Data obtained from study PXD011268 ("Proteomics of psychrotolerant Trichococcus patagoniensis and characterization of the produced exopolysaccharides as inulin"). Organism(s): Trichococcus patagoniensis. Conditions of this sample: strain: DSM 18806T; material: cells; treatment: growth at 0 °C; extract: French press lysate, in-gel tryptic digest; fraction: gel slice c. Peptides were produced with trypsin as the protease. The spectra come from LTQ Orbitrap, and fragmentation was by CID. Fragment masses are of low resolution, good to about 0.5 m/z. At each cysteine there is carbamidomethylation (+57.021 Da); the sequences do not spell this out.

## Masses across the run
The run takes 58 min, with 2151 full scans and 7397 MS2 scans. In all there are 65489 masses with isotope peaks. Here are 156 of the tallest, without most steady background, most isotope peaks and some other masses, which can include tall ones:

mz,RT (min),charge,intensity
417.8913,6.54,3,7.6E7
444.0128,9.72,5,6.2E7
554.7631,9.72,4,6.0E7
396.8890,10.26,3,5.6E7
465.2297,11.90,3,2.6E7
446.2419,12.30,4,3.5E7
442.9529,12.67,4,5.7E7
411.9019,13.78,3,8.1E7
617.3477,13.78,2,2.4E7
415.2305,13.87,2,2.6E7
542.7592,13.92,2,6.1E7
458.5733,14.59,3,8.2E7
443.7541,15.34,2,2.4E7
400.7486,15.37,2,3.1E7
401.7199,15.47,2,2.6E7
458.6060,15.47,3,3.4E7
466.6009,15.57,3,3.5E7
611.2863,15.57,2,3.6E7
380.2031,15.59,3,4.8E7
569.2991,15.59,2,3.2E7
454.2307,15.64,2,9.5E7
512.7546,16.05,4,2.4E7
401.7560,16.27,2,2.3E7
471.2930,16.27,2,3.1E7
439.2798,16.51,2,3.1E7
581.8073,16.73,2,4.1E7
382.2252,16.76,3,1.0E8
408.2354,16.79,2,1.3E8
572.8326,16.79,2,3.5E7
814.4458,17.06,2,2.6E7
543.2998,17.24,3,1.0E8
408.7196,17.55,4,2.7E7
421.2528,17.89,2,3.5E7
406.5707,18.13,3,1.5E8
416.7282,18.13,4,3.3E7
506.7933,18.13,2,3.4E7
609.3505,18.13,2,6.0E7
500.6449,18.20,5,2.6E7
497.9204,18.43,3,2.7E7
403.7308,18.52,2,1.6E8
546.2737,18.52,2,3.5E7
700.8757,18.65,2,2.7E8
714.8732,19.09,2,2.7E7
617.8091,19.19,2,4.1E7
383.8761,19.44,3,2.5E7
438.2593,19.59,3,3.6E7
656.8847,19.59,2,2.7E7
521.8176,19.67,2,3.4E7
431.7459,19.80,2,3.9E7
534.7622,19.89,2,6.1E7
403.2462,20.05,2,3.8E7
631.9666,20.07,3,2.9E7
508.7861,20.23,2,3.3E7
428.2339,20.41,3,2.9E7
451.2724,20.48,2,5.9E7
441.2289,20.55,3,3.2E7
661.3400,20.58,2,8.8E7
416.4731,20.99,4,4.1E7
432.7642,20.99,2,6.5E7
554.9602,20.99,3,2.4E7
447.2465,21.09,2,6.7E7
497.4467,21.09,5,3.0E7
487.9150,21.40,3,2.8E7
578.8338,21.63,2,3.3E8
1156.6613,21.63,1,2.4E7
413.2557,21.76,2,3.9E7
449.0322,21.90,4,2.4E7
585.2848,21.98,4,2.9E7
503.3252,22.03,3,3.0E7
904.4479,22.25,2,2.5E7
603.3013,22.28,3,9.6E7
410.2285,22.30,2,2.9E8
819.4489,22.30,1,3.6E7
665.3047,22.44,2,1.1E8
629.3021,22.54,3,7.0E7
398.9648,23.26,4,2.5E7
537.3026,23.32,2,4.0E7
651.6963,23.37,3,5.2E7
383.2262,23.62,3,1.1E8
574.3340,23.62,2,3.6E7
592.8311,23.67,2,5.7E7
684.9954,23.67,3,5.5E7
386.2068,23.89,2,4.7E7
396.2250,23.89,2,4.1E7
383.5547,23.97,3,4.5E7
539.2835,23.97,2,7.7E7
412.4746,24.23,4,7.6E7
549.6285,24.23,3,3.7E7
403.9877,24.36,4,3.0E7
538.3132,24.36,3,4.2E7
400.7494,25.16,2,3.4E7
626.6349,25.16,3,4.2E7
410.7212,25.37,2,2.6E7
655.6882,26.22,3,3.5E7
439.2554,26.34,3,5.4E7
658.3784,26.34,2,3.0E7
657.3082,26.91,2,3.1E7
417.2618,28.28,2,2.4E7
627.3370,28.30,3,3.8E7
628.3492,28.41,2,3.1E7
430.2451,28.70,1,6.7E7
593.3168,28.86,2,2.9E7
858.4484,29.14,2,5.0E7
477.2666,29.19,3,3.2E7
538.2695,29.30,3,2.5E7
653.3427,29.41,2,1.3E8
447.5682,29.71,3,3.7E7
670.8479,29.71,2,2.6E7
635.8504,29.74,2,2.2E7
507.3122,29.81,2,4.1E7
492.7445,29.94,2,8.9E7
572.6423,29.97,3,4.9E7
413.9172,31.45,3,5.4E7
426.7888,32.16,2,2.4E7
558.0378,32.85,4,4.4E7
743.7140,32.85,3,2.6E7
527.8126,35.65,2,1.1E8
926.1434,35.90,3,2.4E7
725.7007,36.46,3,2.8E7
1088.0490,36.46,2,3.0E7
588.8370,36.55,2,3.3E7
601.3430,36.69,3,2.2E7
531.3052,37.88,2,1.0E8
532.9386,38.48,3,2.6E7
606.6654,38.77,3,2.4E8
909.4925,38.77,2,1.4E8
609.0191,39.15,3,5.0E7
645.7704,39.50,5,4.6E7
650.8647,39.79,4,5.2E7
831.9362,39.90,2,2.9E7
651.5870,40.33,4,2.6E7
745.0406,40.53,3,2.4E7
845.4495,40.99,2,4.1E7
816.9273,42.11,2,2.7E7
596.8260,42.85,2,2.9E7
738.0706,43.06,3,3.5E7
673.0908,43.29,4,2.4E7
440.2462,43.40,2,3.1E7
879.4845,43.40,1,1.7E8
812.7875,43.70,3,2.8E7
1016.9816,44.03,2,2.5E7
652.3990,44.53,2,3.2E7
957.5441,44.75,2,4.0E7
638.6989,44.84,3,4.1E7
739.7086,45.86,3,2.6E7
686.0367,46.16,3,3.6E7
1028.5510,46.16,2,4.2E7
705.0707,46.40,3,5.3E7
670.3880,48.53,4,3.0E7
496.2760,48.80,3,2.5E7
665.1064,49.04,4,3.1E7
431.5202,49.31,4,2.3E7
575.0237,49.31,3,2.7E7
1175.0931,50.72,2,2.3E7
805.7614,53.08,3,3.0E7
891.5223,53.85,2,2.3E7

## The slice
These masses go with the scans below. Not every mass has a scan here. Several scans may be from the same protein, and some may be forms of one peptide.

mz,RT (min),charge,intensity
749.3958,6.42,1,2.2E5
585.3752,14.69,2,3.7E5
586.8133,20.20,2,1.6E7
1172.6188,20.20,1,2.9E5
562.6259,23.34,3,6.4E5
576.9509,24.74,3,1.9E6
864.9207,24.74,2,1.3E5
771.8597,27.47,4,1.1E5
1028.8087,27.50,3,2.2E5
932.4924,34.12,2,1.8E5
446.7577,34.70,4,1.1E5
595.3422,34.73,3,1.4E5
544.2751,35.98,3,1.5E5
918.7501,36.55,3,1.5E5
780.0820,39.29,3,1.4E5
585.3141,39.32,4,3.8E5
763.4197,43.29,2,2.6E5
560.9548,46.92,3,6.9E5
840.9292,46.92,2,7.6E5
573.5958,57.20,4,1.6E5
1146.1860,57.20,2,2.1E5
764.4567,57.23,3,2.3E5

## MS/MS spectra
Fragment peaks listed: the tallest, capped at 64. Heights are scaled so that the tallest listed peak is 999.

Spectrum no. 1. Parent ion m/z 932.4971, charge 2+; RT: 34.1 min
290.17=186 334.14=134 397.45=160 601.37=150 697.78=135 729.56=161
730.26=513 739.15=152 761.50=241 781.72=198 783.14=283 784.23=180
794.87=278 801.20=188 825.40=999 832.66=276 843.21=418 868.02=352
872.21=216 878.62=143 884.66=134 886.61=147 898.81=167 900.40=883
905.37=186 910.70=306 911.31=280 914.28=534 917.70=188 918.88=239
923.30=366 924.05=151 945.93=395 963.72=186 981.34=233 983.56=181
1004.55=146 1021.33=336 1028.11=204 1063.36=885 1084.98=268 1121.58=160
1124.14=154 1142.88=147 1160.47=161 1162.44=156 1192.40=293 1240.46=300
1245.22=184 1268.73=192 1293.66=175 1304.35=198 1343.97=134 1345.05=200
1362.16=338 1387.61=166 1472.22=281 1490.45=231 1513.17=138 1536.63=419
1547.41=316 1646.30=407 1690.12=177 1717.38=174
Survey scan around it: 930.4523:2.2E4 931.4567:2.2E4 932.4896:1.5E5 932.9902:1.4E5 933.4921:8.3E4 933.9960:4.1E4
Peak annotations: 601.37: y6, 730.26: y7 +E, 843.21: y8 +L, 900.40: y9 +G, 1063.36: y10 +Y, 1192.40: y11 +E, 1293.66: y12 +T, 1536.63: y14 +EN, 825.40: y15(2+) +L, 801.20: b7, 1021.33: b9 +YG, 1490.45: b13, 1547.41: b14 +G, 783.14: b7-H2O, 923.30: p-H2O(2+)
Hits: {"TILENTEYGLEVQGVAK": "99%"}
From: Quaternary amine transport ATP-binding protein (C8U37_11058, A0A2T5IK07)

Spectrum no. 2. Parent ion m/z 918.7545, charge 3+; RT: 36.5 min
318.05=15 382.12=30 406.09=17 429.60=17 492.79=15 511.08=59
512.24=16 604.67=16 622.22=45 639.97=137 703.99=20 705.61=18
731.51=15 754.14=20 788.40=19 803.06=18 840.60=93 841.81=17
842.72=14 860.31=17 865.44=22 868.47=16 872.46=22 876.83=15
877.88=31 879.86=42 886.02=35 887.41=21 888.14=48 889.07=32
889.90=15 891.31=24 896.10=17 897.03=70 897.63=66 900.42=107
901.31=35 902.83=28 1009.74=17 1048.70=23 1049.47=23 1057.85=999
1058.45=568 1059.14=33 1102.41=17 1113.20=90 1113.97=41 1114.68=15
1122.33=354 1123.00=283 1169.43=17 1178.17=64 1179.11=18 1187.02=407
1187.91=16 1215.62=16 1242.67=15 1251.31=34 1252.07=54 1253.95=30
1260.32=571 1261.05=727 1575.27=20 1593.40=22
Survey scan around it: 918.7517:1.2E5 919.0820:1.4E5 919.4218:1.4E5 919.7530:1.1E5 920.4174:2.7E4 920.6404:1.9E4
Peak annotations: 1057.85: y18(2+), 1122.33: y19(2+) +E, 1187.02: y20(2+) +E, 1261.05: y21(2+) +F, 840.60: y21(3+), 382.12: b3 +SM[Oxidation]F, 511.08: b4 +E, 639.97: b5 +E, 1253.95: b21(2+), 1178.17: y20-H2O(2+), 622.22: b5-H2O, 512.24: b4 isotope
Hits: {"SM[Oxidation]FEEPNQTMAEQIAYYEAKETK": "99%"}
From: Pyruvate dehydrogenase E1 component subunit alpha (C8U37_101217, A0A2T5IRE5)

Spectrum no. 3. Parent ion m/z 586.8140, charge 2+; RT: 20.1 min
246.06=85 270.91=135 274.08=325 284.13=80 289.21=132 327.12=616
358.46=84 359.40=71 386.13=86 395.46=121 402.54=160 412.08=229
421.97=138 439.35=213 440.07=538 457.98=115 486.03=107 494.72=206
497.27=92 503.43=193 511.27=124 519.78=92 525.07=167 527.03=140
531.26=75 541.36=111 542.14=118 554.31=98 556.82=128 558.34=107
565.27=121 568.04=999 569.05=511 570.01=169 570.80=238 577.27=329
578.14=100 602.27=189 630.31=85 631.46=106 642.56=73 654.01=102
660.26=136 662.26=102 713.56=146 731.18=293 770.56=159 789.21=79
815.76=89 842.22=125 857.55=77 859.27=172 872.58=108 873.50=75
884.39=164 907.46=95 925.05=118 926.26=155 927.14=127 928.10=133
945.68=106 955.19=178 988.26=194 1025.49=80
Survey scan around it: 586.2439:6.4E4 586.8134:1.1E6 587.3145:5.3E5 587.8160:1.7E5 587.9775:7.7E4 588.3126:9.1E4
Peak annotations: 289.21: y3 +AAK, 531.26: y5 +EL, 602.27: y6 +A, 731.18: y7 +E, 859.27: y8 +Q, 988.26: y9 +E, 494.72: y9(2+), 884.39: b8, 955.19: b9 +A, 270.91: y3-H2O, 842.22: y8-NH3
Hits: {"ALEQEAELAAK": "99%"}
From: NADPH-dependent 2,4-dienoyl-CoA reductase/sulfur reductase-like enzyme (C8U37_10186, A0A2T5IR02)

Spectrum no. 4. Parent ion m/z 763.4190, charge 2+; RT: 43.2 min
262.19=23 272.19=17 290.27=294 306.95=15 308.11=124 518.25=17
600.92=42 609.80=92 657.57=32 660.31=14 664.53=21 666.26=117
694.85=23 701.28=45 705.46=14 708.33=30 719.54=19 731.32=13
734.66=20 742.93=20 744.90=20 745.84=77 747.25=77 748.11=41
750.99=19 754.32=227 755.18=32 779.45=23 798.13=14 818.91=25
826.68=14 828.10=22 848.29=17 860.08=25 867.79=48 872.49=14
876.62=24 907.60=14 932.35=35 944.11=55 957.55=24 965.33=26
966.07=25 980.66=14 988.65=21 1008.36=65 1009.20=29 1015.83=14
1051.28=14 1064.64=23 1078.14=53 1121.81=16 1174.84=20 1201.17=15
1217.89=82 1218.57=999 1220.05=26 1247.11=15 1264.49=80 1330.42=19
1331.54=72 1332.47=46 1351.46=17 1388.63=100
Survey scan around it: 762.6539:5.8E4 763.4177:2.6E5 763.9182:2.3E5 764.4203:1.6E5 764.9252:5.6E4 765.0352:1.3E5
Peak annotations: 262.19: y2 +SR, 708.33: y5 +FLW, 1008.36: y8 +TQA, 1218.57: y10 +PL, 609.80: y10(2+), 1331.54: y11 +L, 666.26: y11(2+), 1388.63: y12 +G, 694.85: y12(2+), 308.11: b3 +HGL, 747.25: b7, 965.33: b9 +AF, 1264.49: b11 +LW, 754.32: p-H2O(2+), 748.11: b7 isotope, 1009.20: y8 isotope, 1332.47: y11 isotope
Hits: {"HGLPLTQAFLWSR": "99%"}
From: Pyruvate dehydrogenase E1 component subunit alpha (C8U37_101217, A0A2T5IRE5)

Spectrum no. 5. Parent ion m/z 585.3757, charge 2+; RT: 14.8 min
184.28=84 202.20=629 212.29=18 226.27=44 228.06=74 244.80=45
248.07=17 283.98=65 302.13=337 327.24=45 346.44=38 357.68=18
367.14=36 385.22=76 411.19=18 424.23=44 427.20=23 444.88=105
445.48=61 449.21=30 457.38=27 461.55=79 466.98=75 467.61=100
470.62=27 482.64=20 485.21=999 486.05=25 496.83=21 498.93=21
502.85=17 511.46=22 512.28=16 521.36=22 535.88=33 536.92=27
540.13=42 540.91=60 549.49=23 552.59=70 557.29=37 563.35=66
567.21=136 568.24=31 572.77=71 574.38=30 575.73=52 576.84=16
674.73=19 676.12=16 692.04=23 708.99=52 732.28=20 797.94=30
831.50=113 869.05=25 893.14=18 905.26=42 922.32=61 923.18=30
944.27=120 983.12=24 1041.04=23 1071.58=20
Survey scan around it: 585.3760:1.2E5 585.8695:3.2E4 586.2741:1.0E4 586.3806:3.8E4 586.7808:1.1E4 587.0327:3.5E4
Peak annotations: 248.07: y2 +TK, 831.50: y7, 944.27: y8 +I, 922.32: b8, 449.21: b4-H2O, 563.35: b5-NH3, 923.18: b8 isotope
Hits: {"PKIKIENVTK": "60%", "other": "40%"}
From: Quaternary amine transport ATP-binding protein (C8U37_11058, A0A2T5IK07), if the peptide is right

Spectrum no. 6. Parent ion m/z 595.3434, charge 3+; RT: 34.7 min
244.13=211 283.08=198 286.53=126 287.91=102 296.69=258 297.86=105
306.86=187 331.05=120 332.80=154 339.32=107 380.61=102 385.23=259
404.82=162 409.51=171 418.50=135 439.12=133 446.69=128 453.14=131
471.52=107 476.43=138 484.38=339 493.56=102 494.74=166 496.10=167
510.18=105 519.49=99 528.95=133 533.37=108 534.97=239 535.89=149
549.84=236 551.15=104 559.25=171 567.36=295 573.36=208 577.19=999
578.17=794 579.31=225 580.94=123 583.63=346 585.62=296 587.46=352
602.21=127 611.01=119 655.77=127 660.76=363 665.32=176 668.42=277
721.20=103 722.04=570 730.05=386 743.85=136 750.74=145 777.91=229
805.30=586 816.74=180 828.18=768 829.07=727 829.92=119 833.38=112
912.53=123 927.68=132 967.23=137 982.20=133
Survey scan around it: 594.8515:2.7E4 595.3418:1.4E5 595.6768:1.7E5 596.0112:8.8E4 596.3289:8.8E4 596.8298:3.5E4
Peak annotations: 602.21: y5, 484.38: y8(2+) +HDL, 534.97: y9(2+) +T, 777.91: y13(2+), 828.18: y14(2+) +T, 409.51: b7(2+), 805.30: b14(2+)
Hits: {"KTIIFITHDLNEALR": "99%"}
From: Quaternary amine transport ATP-binding protein (C8U37_11058, A0A2T5IK07)

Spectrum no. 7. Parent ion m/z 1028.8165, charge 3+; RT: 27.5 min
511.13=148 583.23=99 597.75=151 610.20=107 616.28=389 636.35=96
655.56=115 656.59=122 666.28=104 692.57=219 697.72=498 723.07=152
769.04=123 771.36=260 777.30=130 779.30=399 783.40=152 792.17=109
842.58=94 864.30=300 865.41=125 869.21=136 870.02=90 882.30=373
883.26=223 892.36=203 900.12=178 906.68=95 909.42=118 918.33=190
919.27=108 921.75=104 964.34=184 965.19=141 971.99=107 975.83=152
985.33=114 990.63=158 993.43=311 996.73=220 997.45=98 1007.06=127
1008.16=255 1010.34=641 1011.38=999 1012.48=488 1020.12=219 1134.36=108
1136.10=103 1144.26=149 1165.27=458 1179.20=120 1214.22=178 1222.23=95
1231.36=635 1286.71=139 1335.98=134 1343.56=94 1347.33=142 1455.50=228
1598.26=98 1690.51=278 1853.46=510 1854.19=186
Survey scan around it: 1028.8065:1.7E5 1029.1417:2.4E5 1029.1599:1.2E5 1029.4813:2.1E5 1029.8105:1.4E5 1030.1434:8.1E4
Peak annotations: 779.30: y7, 892.36: y8 +L, 1134.36: y10 +NQ, 1231.36: y11 +P, 616.28: y11(2+), 697.72: y12(2+) +Y, 869.21: y15(2+) +SQQ, 1165.27: y21(2+), 1343.56: y24(2+) +LEN, 1690.51: b16, 975.83: b18(2+) +YP, 1455.50: b27(2+), 882.30: b9-NH3, 918.33: b17-H2O(2+), 883.26: b9-NH3 isotope
Hits: {"AQQALENSGLGDYSQQYPNQLSGGM[Oxidation]QQR": "99%"}
From: Quaternary amine transport ATP-binding protein (C8U37_11058, A0A2T5IK07)

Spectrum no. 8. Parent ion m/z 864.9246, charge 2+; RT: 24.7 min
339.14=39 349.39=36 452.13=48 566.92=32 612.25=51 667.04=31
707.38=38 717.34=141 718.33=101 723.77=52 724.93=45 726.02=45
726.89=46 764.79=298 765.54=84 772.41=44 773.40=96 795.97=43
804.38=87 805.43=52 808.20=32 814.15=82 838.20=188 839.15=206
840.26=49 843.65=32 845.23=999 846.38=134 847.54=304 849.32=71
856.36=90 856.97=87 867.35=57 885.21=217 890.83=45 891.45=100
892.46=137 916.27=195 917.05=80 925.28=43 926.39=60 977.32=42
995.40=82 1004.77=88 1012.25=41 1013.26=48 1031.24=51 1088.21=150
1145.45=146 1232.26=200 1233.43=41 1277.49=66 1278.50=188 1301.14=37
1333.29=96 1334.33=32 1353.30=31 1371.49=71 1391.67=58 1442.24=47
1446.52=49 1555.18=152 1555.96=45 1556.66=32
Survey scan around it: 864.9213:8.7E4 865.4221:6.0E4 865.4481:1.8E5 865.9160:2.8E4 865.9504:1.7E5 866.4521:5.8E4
Peak annotations: 349.39: y3 +SSR, 717.34: y7, 804.38: y8 +S, 891.45: y9 +S, 1004.77: y10 +L, 1277.49: y12 +CL, 764.79: y14(2+) +HI, 808.20: y15(2+) +S, 339.14: b3 +NSH, 452.13: b4 +I, 612.25: b5 +C, 838.20: b7 +LL, 925.28: b8 +S, 707.38: b6-H2O, 995.40: b9-NH3, 805.43: y8 isotope
Hits: {"NSHICLLSSPGVDSSR": "99%"}
From: Glycosyl transferase family 1 (C8U37_10243, A0A2T5IQ76)

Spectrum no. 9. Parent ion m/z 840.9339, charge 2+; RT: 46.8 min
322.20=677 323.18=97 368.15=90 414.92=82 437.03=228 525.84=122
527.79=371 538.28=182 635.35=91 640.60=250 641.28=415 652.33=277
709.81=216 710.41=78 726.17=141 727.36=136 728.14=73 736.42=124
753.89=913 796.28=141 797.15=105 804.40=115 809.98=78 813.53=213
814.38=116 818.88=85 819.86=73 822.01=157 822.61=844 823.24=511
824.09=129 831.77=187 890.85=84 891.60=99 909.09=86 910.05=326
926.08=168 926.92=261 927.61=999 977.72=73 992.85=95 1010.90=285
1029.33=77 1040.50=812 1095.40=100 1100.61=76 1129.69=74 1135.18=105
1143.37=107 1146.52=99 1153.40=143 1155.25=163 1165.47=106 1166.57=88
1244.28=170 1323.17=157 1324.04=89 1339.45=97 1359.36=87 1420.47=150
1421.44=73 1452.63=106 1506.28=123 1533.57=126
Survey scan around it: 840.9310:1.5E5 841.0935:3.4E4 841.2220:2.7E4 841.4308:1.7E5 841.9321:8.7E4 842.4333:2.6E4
Peak annotations: 322.20: y2 +FR, 437.03: y3 +D, 538.28: y4 +T, 652.33: y5 +N, 927.61: y8 +SST, 1040.50: y9 +L, 1153.40: y10 +L, 1339.45: y12 +DA, 1452.63: y13 +I, 641.28: b6, 1029.33: b10, 1143.37: b11 +N, 736.42: b7-H2O or y6-NH3, 823.24: y7-NH3 or b8-H2O, 831.77: p-H2O(2+)
Hits: {"IDIDALLSSTNTDFR": "99%"}
From: Pyruvate dehydrogenase E1 component subunit alpha (C8U37_101217, A0A2T5IRE5)

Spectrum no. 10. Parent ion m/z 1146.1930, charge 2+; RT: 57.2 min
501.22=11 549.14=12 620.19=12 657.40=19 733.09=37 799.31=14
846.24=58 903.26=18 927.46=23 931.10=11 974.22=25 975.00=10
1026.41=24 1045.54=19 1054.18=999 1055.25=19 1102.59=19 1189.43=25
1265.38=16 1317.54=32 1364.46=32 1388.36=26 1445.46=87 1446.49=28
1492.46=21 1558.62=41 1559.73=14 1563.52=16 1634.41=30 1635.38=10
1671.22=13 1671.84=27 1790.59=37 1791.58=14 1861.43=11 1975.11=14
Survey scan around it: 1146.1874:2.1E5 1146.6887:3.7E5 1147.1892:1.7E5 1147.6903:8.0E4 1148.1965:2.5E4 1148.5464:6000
Peak annotations: 799.31: y9, 927.46: y10 +Q, 1026.41: y11 +V, 1189.43: y12 +Y, 1317.54: y13 +Q, 1388.36: y14 +A, 1445.46: y15 +G, 1558.62: y16 +I, 1671.84: y17 +I, 1054.18: y21(2+), 733.09: b7, 846.24: b8 +I, 903.26: b9 +G, 974.22: b10 +A, 1265.38: b12 +QY, 1364.46: b13 +V, 1492.46: b14 +Q, 1563.52: b15 +A, 1790.59: b18 +AGV, 1446.49: y15 isotope, 1559.73: y16 isotope, 1791.58: b18 isotope
Hits: {"ALPPQIIIGAQYVQAAGVALGLK": "99%"}
From: Pyruvate dehydrogenase E1 component subunit alpha (C8U37_101217, A0A2T5IRE5)

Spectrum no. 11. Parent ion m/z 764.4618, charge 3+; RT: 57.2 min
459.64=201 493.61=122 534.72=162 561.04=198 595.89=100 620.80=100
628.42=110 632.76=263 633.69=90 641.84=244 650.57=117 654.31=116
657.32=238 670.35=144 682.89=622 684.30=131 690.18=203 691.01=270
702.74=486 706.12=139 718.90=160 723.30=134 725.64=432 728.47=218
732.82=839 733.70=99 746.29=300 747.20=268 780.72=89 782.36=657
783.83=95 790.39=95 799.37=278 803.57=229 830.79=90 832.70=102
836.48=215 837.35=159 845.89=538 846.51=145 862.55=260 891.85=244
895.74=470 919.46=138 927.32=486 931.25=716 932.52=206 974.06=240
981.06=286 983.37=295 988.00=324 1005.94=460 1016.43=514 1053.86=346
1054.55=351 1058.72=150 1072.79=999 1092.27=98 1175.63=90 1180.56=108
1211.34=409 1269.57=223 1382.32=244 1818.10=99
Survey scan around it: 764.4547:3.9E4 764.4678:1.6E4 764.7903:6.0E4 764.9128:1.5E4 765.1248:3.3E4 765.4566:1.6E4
The same neutral mass as scan 10, in a different charge state and at about the same time. The peaks in common include scan 10's y9, y10 and y21(2+).
Peak annotations: 657.32: y7, 728.47: y8 +A, 799.37: y9 +A, 927.32: y10 +Q, 723.30: y15(2+), 836.48: y17(2+) +II, 1005.94: y20(2+) +PQI, 1054.55: y21(2+) +P, 682.89: b13(2+), 782.36: b15(2+) +QA, 895.74: b18(2+) +AGV, 931.25: b19(2+) +A, 988.00: b20(2+) +L, 1016.43: b21(2+) +G, 846.51: b8 or b17(2+)
Hits: {"ALPPQIIIGAQYVQAAGVALGLK": "90%"}
From: Pyruvate dehydrogenase E1 component subunit alpha (C8U37_101217, A0A2T5IRE5)

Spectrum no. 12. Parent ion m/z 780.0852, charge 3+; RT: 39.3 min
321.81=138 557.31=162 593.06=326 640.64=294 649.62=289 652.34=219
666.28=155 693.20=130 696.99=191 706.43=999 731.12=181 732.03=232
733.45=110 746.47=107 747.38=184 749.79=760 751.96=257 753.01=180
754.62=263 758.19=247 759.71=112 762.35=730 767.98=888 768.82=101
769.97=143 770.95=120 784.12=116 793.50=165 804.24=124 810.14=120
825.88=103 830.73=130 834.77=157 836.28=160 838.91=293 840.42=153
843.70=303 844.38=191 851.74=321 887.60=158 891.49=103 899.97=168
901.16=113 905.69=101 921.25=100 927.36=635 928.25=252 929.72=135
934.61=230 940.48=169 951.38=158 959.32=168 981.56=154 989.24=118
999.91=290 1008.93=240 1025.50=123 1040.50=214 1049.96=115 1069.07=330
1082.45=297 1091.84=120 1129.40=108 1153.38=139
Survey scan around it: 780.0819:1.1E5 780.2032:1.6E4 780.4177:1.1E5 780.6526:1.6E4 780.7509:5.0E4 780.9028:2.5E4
Compared with scan 9, this peptide measures about 657.38 Da heavier. The peaks in common include scan 9's y5, y8 and y9.
Peak annotations: 652.34: y5, 840.42: y7 +ST, 927.36: y8 +S, 1040.50: y9 +L, 593.06: b11(2+), 706.43: b13(2+) +LL, 749.79: b14(2+) +S, 793.50: b15(2+) +S, 843.70: b16(2+) +T, 981.56: b9-H2O, 928.25: y8 isotope
Hits: {"ATKQTKIDIDALLSSTNTDFR": "99%"}
From: Pyruvate dehydrogenase E1 component subunit alpha (C8U37_101217, A0A2T5IRE5)

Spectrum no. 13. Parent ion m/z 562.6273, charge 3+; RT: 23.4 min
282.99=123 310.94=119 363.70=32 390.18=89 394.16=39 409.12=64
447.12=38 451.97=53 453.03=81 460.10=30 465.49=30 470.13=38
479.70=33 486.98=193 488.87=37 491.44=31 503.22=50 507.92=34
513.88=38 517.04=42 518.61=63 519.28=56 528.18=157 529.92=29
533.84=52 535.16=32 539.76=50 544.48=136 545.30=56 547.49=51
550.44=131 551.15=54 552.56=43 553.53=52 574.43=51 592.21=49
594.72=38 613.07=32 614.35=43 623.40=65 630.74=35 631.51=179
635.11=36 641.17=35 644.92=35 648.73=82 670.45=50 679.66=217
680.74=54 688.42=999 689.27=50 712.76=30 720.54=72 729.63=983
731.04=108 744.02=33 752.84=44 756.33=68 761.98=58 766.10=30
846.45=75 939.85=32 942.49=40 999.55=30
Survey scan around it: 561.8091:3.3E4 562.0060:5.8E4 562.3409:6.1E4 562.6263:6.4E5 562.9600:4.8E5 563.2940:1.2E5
Peak annotations: 390.18: y3 +NTR, 503.22: y4 +I, 574.43: y5 +A, 631.51: y6 +G, 644.92: y12(2+), 688.42: y13(2+) +S, 761.98: y14(2+) +F, 310.94: b2 +YF, 942.49: b8, 528.18: b9(2+) +I, 648.73: b12(2+) +GAI, 282.99: a2, 679.66: y13-H2O(2+) or y13-NH3(2+)
Hits: {"YFSTTRGEIGAINTR": "99%"}
From: Glycosyl transferase family 1 (C8U37_10243, A0A2T5IQ76)

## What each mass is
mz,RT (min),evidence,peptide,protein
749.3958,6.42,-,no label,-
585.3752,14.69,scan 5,PKIKIENVTK (uncertain),"Quaternary amine transport ATP-binding protein (A0A2T5IK07), if the peptide is right"
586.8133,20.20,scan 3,ALEQEAELAAK,"NADPH-dependent 2,4-dienoyl-CoA reductase/sulfur reductase-like enzyme (A0A2T5IR02)"
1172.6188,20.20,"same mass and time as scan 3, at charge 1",ALEQEAELAAK,"NADPH-dependent 2,4-dienoyl-CoA reductase/sulfur reductase-like enzyme (A0A2T5IR02)"
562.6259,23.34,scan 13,YFSTTRGEIGAINTR,Glycosyl transferase family 1 (A0A2T5IQ76)
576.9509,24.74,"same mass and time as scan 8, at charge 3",NSHICLLSSPGVDSSR,Glycosyl transferase family 1 (A0A2T5IQ76)
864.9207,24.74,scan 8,NSHICLLSSPGVDSSR,Glycosyl transferase family 1 (A0A2T5IQ76)
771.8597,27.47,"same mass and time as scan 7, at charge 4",AQQALENSGLGDYSQQYPNQLSGGM[Oxidation]QQR,Quaternary amine transport ATP-binding protein (A0A2T5IK07)
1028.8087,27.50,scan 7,AQQALENSGLGDYSQQYPNQLSGGM[Oxidation]QQR,Quaternary amine transport ATP-binding protein (A0A2T5IK07)
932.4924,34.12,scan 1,TILENTEYGLEVQGVAK,Quaternary amine transport ATP-binding protein (A0A2T5IK07)
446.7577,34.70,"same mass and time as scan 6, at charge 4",KTIIFITHDLNEALR,Quaternary amine transport ATP-binding protein (A0A2T5IK07)
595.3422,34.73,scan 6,KTIIFITHDLNEALR,Quaternary amine transport ATP-binding protein (A0A2T5IK07)
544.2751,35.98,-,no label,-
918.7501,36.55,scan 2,SM[Oxidation]FEEPNQTMAEQIAYYEAKETK,Pyruvate dehydrogenase E1 component subunit alpha (A0A2T5IRE5)
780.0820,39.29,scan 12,ATKQTKIDIDALLSSTNTDFR,Pyruvate dehydrogenase E1 component subunit alpha (A0A2T5IRE5)
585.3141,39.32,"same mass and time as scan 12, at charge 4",ATKQTKIDIDALLSSTNTDFR,Pyruvate dehydrogenase E1 component subunit alpha (A0A2T5IRE5)
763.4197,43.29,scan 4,HGLPLTQAFLWSR,Pyruvate dehydrogenase E1 component subunit alpha (A0A2T5IRE5)
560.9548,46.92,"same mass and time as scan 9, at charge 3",IDIDALLSSTNTDFR,Pyruvate dehydrogenase E1 component subunit alpha (A0A2T5IRE5)
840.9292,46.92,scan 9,IDIDALLSSTNTDFR,Pyruvate dehydrogenase E1 component subunit alpha (A0A2T5IRE5)
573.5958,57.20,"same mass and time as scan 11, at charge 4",ALPPQIIIGAQYVQAAGVALGLK,Pyruvate dehydrogenase E1 component subunit alpha (A0A2T5IRE5)
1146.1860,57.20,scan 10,ALPPQIIIGAQYVQAAGVALGLK,Pyruvate dehydrogenase E1 component subunit alpha (A0A2T5IRE5)
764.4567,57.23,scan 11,ALPPQIIIGAQYVQAAGVALGLK,Pyruvate dehydrogenase E1 component subunit alpha (A0A2T5IRE5)

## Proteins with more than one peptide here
- Scans 1, 6 and 7: 3 peptides of Quaternary amine transport ATP-binding protein (C8U37_11058, A0A2T5IK07). These scans cover residues 121-137, 144-171 and 215-229 of its 398 residues. Scan 5 may belong here too.
- Scans 2, 4, 9, 10, 11 and 12: 5 peptides of Pyruvate dehydrogenase E1 component subunit alpha (C8U37_101217, A0A2T5IRE5). These scans cover residues 2-22, 112-124, 138-160 and 347-369 of its 369 residues.
- Scans 8 and 13: 2 peptides of Glycosyl transferase family 1 (C8U37_10243, A0A2T5IQ76). These scans cover residues 203-217 and 226-241 of its 336 residues.